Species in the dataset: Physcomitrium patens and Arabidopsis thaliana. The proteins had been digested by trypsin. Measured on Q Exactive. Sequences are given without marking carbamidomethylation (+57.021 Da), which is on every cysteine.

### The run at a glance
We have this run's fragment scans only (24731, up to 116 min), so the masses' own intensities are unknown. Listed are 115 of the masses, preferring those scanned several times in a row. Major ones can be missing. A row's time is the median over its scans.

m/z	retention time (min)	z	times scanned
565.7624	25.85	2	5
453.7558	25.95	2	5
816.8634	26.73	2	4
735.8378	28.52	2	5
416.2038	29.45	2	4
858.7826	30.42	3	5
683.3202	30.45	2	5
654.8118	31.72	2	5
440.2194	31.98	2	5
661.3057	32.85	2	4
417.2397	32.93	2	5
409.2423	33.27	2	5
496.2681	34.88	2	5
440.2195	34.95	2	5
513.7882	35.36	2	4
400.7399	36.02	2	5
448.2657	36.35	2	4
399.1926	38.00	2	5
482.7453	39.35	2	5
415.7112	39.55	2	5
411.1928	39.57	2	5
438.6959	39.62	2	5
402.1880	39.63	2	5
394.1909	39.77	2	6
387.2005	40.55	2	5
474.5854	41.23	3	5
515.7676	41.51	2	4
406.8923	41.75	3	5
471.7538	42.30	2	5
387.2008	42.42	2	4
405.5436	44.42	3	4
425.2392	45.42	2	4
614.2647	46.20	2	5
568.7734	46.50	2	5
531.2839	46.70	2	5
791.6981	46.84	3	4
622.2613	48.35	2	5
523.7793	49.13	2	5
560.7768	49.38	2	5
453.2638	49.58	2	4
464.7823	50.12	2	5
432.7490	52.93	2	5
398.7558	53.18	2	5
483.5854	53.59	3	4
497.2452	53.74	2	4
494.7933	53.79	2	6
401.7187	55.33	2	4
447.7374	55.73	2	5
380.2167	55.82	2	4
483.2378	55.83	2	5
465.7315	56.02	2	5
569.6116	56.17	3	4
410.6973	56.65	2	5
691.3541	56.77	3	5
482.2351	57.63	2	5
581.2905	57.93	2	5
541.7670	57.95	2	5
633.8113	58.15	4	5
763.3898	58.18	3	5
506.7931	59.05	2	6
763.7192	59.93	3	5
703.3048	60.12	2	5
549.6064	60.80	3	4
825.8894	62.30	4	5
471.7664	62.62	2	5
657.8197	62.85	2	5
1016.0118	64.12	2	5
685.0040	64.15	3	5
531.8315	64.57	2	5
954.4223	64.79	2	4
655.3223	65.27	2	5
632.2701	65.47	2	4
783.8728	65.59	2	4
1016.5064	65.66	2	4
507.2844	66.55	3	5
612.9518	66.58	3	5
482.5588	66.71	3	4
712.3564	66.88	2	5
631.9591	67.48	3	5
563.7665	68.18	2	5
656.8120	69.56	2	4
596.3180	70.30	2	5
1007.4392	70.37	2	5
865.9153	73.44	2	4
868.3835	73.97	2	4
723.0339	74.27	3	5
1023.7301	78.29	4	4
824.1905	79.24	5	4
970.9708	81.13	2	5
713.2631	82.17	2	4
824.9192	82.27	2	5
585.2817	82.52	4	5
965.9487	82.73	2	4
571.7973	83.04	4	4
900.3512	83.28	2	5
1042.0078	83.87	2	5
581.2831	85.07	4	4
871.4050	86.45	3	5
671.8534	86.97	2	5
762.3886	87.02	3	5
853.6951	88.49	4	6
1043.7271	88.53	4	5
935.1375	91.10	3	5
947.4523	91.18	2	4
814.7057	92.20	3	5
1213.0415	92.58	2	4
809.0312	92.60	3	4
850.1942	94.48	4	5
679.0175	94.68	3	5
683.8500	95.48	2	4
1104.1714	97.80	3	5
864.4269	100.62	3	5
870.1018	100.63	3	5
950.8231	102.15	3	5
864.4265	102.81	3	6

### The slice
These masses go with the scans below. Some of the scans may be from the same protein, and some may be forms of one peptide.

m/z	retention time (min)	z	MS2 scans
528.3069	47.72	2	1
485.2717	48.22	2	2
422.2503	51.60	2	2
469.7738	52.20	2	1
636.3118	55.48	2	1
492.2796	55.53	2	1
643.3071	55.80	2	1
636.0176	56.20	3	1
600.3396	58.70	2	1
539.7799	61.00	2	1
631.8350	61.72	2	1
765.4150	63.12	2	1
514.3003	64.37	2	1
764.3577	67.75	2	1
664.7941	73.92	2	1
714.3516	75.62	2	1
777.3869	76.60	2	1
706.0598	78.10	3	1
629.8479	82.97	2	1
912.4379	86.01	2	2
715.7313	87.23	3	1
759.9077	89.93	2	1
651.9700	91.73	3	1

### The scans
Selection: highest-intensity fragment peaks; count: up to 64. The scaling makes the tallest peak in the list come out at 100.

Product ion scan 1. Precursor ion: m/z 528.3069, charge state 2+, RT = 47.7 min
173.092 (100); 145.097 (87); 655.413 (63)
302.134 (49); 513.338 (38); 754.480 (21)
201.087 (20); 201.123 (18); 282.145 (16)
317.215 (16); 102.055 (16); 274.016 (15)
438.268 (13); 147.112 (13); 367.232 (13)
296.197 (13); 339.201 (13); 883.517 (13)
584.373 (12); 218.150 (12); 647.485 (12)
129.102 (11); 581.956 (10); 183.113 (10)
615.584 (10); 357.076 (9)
Best match: TAEVAAPVVAK
ID confidence: near certain
Source protein: RRM domain-containing protein (LOC112289852, A0A2K1JRZ2)
Peaks accounted for: b(2) 173.092, a(2) 145.097, y(7) 655.413, b(3) 302.134, y(5) 513.338, y(8) 754.480, int(AE) 201.087, y(2)-NH3 201.123, y(3) 317.215, Imm-E 102.055, y(1) 147.112, int(APVV) 367.232, int(PVV) 296.197, int(VAAP) 339.201, y(9) 883.517, y(6) 584.373, y(2) 218.150, y(1)-H2O 129.102

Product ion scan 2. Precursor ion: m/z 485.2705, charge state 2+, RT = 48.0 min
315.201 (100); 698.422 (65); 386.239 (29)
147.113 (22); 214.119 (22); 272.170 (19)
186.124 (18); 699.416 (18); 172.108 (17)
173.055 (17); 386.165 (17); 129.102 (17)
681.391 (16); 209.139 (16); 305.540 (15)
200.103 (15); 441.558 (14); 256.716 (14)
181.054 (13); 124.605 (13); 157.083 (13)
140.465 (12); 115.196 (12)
Best match: DGVNVVAPAK
ID confidence: near certain
Source protein: Germin-like protein (PpGLP2, Q5KSC4)
Peaks accounted for: y(3) 315.201, y(7) 698.422, y(4) 386.239, y(1) 147.113, int(VN) 214.119, int(VN-CO) 186.124, b(2) 173.055, b(4) 386.165, y(1)-H2O 129.102, y(7)-NH3 681.391

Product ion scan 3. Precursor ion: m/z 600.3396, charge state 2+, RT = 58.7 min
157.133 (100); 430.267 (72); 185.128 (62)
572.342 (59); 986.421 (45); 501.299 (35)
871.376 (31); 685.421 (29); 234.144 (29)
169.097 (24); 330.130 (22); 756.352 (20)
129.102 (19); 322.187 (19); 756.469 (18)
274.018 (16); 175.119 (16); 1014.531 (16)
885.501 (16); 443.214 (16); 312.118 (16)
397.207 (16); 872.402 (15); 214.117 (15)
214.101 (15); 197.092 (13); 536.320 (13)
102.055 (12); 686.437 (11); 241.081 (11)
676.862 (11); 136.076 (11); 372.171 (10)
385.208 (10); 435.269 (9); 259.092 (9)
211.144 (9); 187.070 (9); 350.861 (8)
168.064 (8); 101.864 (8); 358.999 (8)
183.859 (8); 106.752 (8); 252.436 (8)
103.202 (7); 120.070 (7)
Best match: ALEEAIAAPVSK selected as M+1
ID confidence: near certain
Source protein: RRM domain-containing protein (LOC112289852, A0A2K1JRZ2)
Peaks accounted for: a(2) 157.133, y(4) 430.267, b(2) 185.128, y(6) 572.342, y(5) 501.299, y(7) 685.421, y(2) 234.144, int(AP) 169.097, int(EEA) 330.130, y(1)-H2O 129.102, y(8) 756.469, y(10) 1014.531, y(9) 885.501, b(4) 443.214, int(EEA-H2O) 312.118, Imm-E 102.055, int(EE-H2O) 241.081, int(EAIA) 385.208, int(EE) 259.092

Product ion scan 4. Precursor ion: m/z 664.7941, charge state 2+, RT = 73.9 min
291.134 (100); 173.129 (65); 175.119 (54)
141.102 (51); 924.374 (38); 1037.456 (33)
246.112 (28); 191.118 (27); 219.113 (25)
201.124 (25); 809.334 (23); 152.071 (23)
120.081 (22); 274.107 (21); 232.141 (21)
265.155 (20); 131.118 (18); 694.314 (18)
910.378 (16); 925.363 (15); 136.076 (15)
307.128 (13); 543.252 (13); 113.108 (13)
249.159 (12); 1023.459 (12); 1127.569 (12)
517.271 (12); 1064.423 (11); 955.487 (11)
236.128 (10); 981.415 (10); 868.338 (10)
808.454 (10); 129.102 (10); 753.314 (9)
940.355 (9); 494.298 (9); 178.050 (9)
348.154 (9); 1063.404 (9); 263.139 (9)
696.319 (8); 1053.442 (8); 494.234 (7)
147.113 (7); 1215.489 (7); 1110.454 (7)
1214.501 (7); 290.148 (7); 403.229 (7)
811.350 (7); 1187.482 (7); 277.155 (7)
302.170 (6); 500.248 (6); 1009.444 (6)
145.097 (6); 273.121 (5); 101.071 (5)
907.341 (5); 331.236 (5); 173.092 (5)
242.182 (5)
Best match: AFELDGSDFN[+0.9840]GR
ID confidence: very likely
Source protein: RRM domain-containing protein (LOC112289852, A0A2K1JRZ2)
Peaks accounted for: y(1) 175.119, a(2) 191.118, b(2) 219.113, Imm-F 120.081, y(2) 232.141, y(9) 981.415, y(8) 868.338, y(7) 753.314, b(3) 348.154, y(4) 494.234, y(10) 1110.454

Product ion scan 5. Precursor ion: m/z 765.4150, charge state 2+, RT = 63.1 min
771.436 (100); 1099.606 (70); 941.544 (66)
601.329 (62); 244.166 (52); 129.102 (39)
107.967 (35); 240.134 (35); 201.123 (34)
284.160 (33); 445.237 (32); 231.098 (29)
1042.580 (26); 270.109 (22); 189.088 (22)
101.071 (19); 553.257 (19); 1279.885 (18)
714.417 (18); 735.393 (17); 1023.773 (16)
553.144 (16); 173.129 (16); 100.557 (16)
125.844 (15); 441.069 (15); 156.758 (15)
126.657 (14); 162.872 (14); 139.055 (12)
Best match: LSTEGTGLGLGVSNPK
ID confidence: near certain
Source protein: PSII 6.1 kDa protein (LOC112275190, A0A2K1INP0)
Peaks accounted for: y(8) 771.436, y(12) 1099.606, y(10) 941.544, y(6) 601.329, y(2) 244.166, y(1)-H2O 129.102, b(2) 201.123, b(3)-H2O 284.160, y(4) 445.237, int(TE) 231.098, y(11) 1042.580, int(ST) 189.088, y(7) 714.417, a(2) 173.129

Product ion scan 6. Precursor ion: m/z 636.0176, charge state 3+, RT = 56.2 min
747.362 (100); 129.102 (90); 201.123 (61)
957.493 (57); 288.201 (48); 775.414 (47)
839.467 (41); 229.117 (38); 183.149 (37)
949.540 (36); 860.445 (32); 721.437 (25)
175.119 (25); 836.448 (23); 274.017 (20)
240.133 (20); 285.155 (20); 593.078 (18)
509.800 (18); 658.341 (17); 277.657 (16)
Best match: VEKPRPEIPISENEIR
ID confidence: near certain
Source protein: DNA/RNA-binding protein Alba-like domain-containing protein (LOC112275457, A9RI72)
Peaks accounted for: y(6) 747.362, a(2) 201.123, y(8) 957.493, y(2) 288.201, y(13)++ 775.414, y(14)++ 839.467, b(2) 229.117, b(8) 949.540, y(7) 860.445, y(1) 175.119, b(7) 836.448

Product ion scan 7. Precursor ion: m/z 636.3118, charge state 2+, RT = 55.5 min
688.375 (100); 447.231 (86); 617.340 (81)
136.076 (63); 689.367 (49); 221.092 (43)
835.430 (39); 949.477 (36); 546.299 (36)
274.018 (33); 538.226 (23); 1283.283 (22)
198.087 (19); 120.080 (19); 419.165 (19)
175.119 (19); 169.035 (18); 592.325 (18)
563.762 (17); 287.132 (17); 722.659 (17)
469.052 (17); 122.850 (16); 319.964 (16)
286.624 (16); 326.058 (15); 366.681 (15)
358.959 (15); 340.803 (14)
Best match: YGTNFAAVGGSAR selected as M+1
ID confidence: near certain
Source protein: GDSL esterase/lipase (LOC112274819, A9TGI1)
Peaks accounted for: y(8) 688.375, y(5) 447.231, y(7) 617.340, Imm-Y 136.076, b(2) 221.092, y(10) 949.477, y(6) 546.299, Imm-F 120.080, y(1) 175.119

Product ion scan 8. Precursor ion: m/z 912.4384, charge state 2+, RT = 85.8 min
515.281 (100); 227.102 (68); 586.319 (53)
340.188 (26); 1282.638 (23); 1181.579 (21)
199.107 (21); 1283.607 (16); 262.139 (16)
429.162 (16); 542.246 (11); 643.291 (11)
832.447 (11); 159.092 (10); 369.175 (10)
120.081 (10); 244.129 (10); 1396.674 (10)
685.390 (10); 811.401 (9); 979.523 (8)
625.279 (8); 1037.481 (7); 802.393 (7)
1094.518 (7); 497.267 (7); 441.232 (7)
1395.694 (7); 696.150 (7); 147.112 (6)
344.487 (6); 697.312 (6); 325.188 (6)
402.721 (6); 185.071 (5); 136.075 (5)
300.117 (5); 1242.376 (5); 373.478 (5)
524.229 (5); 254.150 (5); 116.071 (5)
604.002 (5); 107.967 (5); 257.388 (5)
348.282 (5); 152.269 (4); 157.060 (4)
Best match: SDPELTSDFFVAPGVDK
ID confidence: near certain
Source protein: Germin-like protein (PpGLP2, Q5KSC4)
Peaks accounted for: y(5) 515.281, int(PE) 227.102, y(6) 586.319, int(PEL) 340.188, y(12) 1282.638, y(11) 1181.579, int(PE-CO) 199.107, y(2) 262.139, b(4) 429.162, b(5) 542.246, b(6) 643.291, y(8) 832.447, int(PGVD) 369.175, Imm-F 120.081, y(2)-H2O 244.129, y(7) 685.390, y(15)++ 811.401, y(9) 979.523, b(6)-H2O 625.279, y(15)-H2O++ 802.393, y(5)-H2O 497.267, int(PELT) 441.232, y(13) 1395.694, y(1) 147.112, int(VAPG) 325.188, b(3) 300.117, b(5)-H2O 524.229, int(PGV) 254.150

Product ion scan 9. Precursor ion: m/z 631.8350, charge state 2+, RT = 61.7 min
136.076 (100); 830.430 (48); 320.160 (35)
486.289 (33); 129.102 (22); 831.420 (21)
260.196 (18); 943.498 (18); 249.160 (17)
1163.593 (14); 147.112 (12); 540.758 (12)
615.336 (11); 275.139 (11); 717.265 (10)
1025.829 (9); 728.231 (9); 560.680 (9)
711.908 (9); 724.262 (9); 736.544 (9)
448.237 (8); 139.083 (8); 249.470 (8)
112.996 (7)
Best match: VGYLSQEPELK
ID confidence: near certain
Source protein: ABC transporter domain-containing protein (LOC112278821, A0A2K1L300)
Peaks accounted for: Imm-Y 136.076, y(7) 830.430, b(3) 320.160, y(4) 486.289, a(2) 129.102, y(2) 260.196, y(8) 943.498, y(10) 1163.593, y(1) 147.112, y(5) 615.336

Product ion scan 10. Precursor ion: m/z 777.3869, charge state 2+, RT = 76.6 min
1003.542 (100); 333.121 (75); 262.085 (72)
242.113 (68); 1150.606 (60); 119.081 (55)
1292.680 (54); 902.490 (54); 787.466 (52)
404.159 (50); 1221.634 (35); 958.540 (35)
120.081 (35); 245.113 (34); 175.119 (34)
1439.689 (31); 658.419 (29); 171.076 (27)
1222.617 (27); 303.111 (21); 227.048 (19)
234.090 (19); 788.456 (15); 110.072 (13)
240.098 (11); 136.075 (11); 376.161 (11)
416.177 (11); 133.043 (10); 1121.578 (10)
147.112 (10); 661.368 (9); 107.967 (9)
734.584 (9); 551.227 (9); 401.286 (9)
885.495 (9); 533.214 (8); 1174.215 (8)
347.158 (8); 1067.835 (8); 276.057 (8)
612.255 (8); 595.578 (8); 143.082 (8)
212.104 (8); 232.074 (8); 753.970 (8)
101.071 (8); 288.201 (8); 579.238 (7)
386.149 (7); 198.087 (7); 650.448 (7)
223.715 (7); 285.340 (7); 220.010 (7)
Best match: TCAAFTN[+0.9840]EGSILIR
ID confidence: near certain
Source protein: Uncharacterized protein (LOC112273540, A0A7I4BZP8)
Peaks accounted for: y(9) 1003.542, b(3) 333.121, b(2) 262.085, y(10) 1150.606, y(12) 1292.680, y(8) 902.490, y(7) 787.466, b(4) 404.159, y(11) 1221.634, Imm-F 120.081, y(1) 175.119, y(6) 658.419, int(CAA) 303.111, a(2) 234.090, a(4) 376.161, Imm-C(cam) 133.043, b(5) 551.227, y(3) 401.286, b(5)-H2O 533.214, int(AA) 143.082, int(CA) 232.074, y(2) 288.201, b(4)-H2O 386.149

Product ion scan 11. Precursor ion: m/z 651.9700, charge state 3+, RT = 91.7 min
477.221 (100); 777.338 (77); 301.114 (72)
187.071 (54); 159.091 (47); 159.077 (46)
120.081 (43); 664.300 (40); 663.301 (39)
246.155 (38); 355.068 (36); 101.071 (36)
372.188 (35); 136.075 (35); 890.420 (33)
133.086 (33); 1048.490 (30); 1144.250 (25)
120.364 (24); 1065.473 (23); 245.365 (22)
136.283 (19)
Best match: DANVYDVQSALNWACAR selected as M+1
ID confidence: near certain
Source protein: X8 domain-containing protein (LOC112286152, A0A2K1K5L9)
Peaks accounted for: y(4) 477.221, b(7) 777.338, b(3) 301.114, b(2) 187.071, Imm-W 159.091, a(2) 159.077, y(5) M+1 664.300, y(5) 663.301, y(2) 246.155, Imm-Q 101.071, Imm-Y 136.075, y(7) 890.420, y(9) 1048.490

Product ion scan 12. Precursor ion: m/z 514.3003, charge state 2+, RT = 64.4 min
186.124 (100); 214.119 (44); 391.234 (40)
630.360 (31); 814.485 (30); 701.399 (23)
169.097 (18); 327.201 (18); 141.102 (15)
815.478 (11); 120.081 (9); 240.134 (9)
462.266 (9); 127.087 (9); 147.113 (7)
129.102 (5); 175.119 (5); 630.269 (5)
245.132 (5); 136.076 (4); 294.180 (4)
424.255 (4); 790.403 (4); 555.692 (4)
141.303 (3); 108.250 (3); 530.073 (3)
Best match: NVLAPAAPFK
ID confidence: near certain
Source protein: assimilatory sulfite reductase (ferredoxin) (LOC112281345, A0A2K1KLS5)
Peaks accounted for: a(2) 186.124, b(2) 214.119, y(3) 391.234, y(6) 630.360, y(8) 814.485, y(7) 701.399, int(AP) 169.097, b(3) 327.201, int(AP-CO) 141.102, Imm-F 120.081, int(APA) 240.134, y(4) 462.266, y(1) 147.113, y(1)-H2O 129.102, y(2) 294.180

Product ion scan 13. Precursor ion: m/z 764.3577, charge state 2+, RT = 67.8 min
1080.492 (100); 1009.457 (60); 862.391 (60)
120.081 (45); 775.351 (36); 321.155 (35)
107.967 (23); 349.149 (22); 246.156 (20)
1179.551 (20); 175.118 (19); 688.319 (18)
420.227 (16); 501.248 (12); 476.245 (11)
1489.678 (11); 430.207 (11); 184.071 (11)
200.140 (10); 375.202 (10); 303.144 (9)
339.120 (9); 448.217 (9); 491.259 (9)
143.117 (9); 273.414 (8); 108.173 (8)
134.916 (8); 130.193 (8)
Best match: GSGFVAFSSPDEATR
ID confidence: near certain
Source protein: Polyadenylate-binding protein (LOC112291280, A9SVZ7)
Peaks accounted for: y(10) 1080.492, y(9) 1009.457, y(8) 862.391, Imm-F 120.081, y(7) 775.351, a(4) 321.155, b(4) 349.149, y(11) 1179.551, y(1) 175.118, y(6) 688.319, b(6)-H2O 501.248, y(4) 476.245, b(5)-H2O 430.207, b(3)-H2O 184.071, int(GFVA) 375.202, b(5) 448.217

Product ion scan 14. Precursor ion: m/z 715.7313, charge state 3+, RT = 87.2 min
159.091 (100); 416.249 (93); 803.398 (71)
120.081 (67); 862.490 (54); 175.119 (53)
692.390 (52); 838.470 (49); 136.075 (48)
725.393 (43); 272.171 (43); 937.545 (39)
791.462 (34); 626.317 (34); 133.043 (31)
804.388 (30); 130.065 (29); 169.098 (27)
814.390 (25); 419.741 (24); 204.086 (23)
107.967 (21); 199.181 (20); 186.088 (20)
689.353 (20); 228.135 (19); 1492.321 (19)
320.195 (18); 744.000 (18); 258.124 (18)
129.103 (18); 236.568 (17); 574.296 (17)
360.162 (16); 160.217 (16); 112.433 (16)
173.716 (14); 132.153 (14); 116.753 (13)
Best match: SGRPLDVLVCNAAVYLPTAK selected as M+1
ID confidence: very likely
Source protein: NADPH-protochlorophyllide oxidoreductase (LOC112289846, A0A7I4ACN7)
Peaks accounted for: y(4) 416.249, y(8) 862.490, y(6) 692.390, b(8) 838.470, Imm-Y 136.075, b(7) 725.393, b(9) 937.545, y(7) 791.462, b(6) 626.317, Imm-C(cam) 133.043, b(8)++ 419.741, y(1)-H2O 129.103

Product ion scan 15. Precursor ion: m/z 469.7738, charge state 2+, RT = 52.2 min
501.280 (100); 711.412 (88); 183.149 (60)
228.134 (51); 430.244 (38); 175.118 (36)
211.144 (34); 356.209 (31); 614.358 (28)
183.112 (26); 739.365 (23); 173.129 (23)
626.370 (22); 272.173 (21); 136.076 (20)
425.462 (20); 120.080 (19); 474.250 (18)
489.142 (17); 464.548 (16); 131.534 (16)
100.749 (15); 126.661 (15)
Best match: INPLAGTPR
ID confidence: near certain
Source protein: Galactose oxidase-like Early set domain-containing protein (LOC112287745, A9S9F5)
Peaks accounted for: y(5) 501.280, y(7) 711.412, int(PL-CO) 183.149, b(2) 228.134, y(4) 430.244, y(1) 175.118, int(PL) 211.144, y(7)++ 356.209, y(6) 614.358, y(2) 272.173

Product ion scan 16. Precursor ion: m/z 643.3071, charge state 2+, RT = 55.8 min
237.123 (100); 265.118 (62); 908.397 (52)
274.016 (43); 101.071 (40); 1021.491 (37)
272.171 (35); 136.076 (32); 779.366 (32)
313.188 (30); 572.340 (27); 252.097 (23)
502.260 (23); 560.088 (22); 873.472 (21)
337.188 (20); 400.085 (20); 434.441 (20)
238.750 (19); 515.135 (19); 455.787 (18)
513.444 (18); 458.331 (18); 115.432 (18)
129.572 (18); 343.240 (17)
Best match: TYIENYTEPR
ID confidence: near certain
Source protein: assimilatory sulfite reductase (ferredoxin) (LOC112281345, A0A2K1KLS5)
Peaks accounted for: a(2) 237.123, b(2) 265.118, y(8) 1021.491, y(2) 272.171, Imm-Y 136.076, y(6) 779.366, y(4) 502.260

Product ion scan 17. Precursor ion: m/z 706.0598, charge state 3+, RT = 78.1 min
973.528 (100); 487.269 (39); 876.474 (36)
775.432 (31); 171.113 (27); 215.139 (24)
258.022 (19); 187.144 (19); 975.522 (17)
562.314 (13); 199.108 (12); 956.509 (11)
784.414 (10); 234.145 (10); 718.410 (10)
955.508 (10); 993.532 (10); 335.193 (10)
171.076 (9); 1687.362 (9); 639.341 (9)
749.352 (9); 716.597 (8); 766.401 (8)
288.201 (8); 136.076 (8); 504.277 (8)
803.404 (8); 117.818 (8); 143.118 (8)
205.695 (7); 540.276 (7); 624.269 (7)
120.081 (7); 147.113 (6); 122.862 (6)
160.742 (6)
Best match: ITGSGALTTIGGLPTGGVQVTSK selected as M+1
ID confidence: very likely
Source protein: Dirigent protein (LOC112282276, A0A2K1KKR4)
Peaks accounted for: y(10) 973.528, y(10)++ 487.269, y(9) 876.474, y(8) 775.432, int(IG) 171.113, b(2) 215.139, a(2) 187.144, y(5) 562.314, int(PT) 199.108, y(10)-NH3 956.509, b(9)-H2O 784.414, y(2) 234.145, y(7) 718.410, y(3) 335.193, int(IG-CO) 143.118, int(PTGGVQ) 540.276, y(1) 147.113

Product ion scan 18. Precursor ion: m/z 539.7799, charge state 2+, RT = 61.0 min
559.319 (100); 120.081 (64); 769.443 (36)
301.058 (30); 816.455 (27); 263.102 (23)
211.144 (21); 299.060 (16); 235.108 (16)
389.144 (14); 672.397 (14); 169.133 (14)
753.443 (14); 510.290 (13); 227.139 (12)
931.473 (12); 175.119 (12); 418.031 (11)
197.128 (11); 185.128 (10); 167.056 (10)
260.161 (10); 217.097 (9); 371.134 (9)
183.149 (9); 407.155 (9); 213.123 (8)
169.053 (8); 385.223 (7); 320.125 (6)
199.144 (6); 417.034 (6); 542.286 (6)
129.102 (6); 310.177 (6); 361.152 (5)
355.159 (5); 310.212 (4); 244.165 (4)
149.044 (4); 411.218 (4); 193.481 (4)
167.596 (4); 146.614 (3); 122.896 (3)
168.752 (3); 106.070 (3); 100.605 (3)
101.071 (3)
Best match: FDGSIPSSIR
ID confidence: very likely
Source protein: Cell wall hydroxyproline-rich glycoprotein (LOC112279726, A0A2K1KXD6)
Peaks accounted for: y(5) 559.319, Imm-F 120.081, y(8) 816.455, b(2) 263.102, int(IP) 211.144, a(2) 235.108, b(4)-H2O 389.144, y(6) 672.397, y(9) 931.473, y(1) 175.119, int(IP-CO) 183.149, b(4) 407.155, b(3) 320.125, y(5)-NH3 542.286

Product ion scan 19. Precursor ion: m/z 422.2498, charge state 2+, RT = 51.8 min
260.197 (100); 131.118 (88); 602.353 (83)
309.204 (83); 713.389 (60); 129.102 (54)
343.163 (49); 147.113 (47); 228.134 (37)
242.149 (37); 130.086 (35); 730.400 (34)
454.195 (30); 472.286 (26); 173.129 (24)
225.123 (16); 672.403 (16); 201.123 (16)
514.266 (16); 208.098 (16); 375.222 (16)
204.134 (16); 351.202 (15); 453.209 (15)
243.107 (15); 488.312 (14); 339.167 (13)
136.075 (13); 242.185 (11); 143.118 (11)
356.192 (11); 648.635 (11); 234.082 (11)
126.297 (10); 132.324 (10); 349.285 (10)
Best match: LQNLDLK
ID confidence: near certain
Source protein: Peroxidase (LOC112280888, A0A2K1KPP8)
Peaks accounted for: y(2) 260.197, y(5) 602.353, y(6)-NH3 713.389, y(1)-H2O 129.102, int(NLD) 343.163, y(1) 147.113, int(NL) 228.134, b(2) 242.149, y(1)-NH3 130.086, y(6) 730.400, b(2)-NH3 225.123, y(3) 375.222, int(QN) 243.107, y(4) 488.312, b(3)-NH3 339.167, y(2)-H2O 242.185, b(3) 356.192

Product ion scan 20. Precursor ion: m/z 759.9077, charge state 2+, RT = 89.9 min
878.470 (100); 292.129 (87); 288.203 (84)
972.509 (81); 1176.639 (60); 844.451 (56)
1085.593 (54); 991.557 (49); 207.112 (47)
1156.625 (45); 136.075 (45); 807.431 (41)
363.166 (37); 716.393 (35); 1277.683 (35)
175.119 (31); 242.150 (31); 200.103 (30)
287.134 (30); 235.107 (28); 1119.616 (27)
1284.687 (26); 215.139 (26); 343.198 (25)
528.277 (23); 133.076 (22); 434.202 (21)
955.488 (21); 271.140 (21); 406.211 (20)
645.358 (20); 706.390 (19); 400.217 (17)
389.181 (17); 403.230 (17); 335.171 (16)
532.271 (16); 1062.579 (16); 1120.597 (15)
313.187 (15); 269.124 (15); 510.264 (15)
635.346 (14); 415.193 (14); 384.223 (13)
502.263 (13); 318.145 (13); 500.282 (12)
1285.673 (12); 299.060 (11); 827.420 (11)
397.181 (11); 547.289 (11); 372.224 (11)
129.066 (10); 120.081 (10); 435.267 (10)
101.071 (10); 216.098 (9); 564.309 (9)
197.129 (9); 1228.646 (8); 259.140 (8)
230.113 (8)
Best match: AYGAALQQALEDLR
ID confidence: very likely
Source protein: GDSL esterase/lipase (LOC112287418, A0A2K1JYK0)
Peaks accounted for: b(3) 292.129, y(2) 288.203, y(8) 972.509, y(7) 844.451, y(9) 1085.593, a(2) 207.112, y(10) 1156.625, Imm-Y 136.075, b(4) 363.166, y(6) 716.393, y(1) 175.119, int(LQ) 242.150, int(QA) 200.103, b(2) 235.107, y(12) 1284.687, b(5) 434.202, y(8)-NH3 955.488, a(5) 406.211, y(5) 645.358, y(3) 403.230, a(4) 335.171, y(4) 532.271, int(ALQ) 313.187, int(AALQ) 384.223, y(7)-NH3 827.420, b(6) 547.289, int(GA) 129.066, Imm-Q 101.071

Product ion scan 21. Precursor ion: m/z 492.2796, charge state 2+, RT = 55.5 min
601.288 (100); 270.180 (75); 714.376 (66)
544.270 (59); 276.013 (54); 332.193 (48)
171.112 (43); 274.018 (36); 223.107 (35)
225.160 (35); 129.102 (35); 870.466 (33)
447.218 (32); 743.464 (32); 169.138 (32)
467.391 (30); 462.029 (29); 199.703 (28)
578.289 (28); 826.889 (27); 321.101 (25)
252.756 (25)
Best match: IGVLGPN[+0.9840]GAGK
ID confidence: near certain
Source protein: ABC transporter domain-containing protein (LOC112278821, A0A2K1L300)
Peaks accounted for: y(7) 601.288, b(3) 270.180, y(8) 714.376, y(6) 544.270, y(4) 332.193, b(2) 171.112, y(1)-H2O 129.102, y(10) 870.466, y(5) 447.218

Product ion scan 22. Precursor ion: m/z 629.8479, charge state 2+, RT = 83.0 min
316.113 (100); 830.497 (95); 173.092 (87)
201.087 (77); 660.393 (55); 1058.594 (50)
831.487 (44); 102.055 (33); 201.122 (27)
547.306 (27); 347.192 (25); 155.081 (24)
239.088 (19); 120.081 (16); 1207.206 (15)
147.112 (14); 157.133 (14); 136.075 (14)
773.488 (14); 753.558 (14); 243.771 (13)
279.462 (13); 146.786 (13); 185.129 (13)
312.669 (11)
Best match: AEDLGLLSLAEK
ID confidence: near certain
Source protein: DUF1118 domain-containing protein (LOC112276765, A0A2K1IF16)
Peaks accounted for: b(3) 316.113, y(8) 830.497, a(2) 173.092, b(2) 201.087, y(6) 660.393, y(10) 1058.594, Imm-E 102.055, int(LS) 201.122, y(5) 547.306, y(3) 347.192, y(1) 147.112, int(LA-CO) 157.133, y(7) 773.488, int(LA) 185.129

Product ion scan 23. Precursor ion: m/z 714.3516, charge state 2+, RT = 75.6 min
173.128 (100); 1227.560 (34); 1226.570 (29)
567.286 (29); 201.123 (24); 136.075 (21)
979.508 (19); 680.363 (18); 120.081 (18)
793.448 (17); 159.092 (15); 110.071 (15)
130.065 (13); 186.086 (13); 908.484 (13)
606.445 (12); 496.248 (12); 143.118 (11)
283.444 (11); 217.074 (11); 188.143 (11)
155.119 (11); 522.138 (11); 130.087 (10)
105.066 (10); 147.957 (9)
Best match: TVSCADILAYASR selected as M+1
ID confidence: near certain
Source protein: Peroxidase (LOC112289218, A9S3T7)
Peaks accounted for: a(2) 173.128, y(11) 1226.570, y(5) 567.286, b(2) 201.123, Imm-Y 136.075, y(9) 979.508, y(6) 680.363, y(7) 793.448, y(8) 908.484, y(4) 496.248

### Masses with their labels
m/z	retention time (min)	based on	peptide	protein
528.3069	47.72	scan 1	TAEVAAPVVAK	RRM domain-containing protein (A0A2K1JRZ2)
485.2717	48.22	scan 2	DGVNVVAPAK	PpGLP2
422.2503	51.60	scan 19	LQNLDLK	Peroxidase (A0A2K1KPP8)
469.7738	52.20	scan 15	INPLAGTPR	Galactose oxidase-like Early set domain-containing protein (A9S9F5)
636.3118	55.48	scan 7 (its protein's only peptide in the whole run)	YGTNFAAVGGSAR selected as M+1	GDSL esterase/lipase (A9TGI1) (rests on one peptide)
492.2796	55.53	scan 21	IGVLGPN[+0.9840]GAGK	ABC transporter domain-containing protein (A0A2K1L300)
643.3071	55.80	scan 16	TYIENYTEPR	assimilatory sulfite reductase (ferredoxin) (A0A2K1KLS5)
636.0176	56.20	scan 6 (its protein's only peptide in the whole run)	VEKPRPEIPISENEIR	DNA/RNA-binding protein Alba-like domain-containing protein (A9RI72) (rests on one peptide)
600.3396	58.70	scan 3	ALEEAIAAPVSK selected as M+1	RRM domain-containing protein (A0A2K1JRZ2)
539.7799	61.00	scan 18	FDGSIPSSIR	Cell wall hydroxyproline-rich glycoprotein (A0A2K1KXD6)
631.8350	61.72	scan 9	VGYLSQEPELK	ABC transporter domain-containing protein (A0A2K1L300)
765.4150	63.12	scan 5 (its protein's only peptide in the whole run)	LSTEGTGLGLGVSNPK	PSII 6.1 kDa protein (A0A2K1INP0) (rests on one peptide)
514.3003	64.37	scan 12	NVLAPAAPFK	assimilatory sulfite reductase (ferredoxin) (A0A2K1KLS5)
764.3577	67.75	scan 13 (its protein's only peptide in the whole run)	GSGFVAFSSPDEATR	Polyadenylate-binding protein (A9SVZ7) (rests on one peptide)
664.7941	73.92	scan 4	AFELDGSDFN[+0.9840]GR	RRM domain-containing protein (A0A2K1JRZ2)
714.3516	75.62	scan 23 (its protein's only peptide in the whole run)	TVSCADILAYASR selected as M+1	Peroxidase (A9S3T7) (rests on one peptide)
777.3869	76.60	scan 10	TCAAFTN[+0.9840]EGSILIR	Uncharacterized protein (A0A7I4BZP8)
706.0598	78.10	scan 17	ITGSGALTTIGGLPTGGVQVTSK selected as M+1	Dirigent protein (A0A2K1KKR4)
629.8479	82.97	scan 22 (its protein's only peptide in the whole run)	AEDLGLLSLAEK	DUF1118 domain-containing protein (A0A2K1IF16) (rests on one peptide)
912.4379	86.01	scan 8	SDPELTSDFFVAPGVDK	PpGLP2
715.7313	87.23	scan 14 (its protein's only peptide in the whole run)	SGRPLDVLVCNAAVYLPTAK selected as M+1	NADPH-protochlorophyllide oxidoreductase (A0A7I4ACN7) (rests on one peptide)
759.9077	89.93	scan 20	AYGAALQQALEDLR	GDSL esterase/lipase (A0A2K1JYK0)
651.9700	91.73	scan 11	DANVYDVQSALNWACAR selected as M+1	X8 domain-containing protein (A0A2K1K5L9)

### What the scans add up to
- Scans 1, 3 and 4: 3 peptides of RRM domain-containing protein (LOC112289852, A0A2K1JRZ2). These scans cover residues 7-17, 26-37 and 482-493 of its 580 residues.
- Scans 2 and 8: 2 peptides of Germin-like protein (PpGLP2, Q5KSC4). These scans cover residues 23-39 and 54-63 of its 204 residues.
- Scans 9 and 21: 2 peptides of ABC transporter domain-containing protein (LOC112278821, A0A2K1L300). These scans cover residues 142-152 and 178-188 of its 661 residues.
- Scans 12 and 16: 2 peptides of assimilatory sulfite reductase (ferredoxin) (LOC112281345, A0A2K1KLS5). These scans cover residues 193-202 and 621-630 of its 676 residues.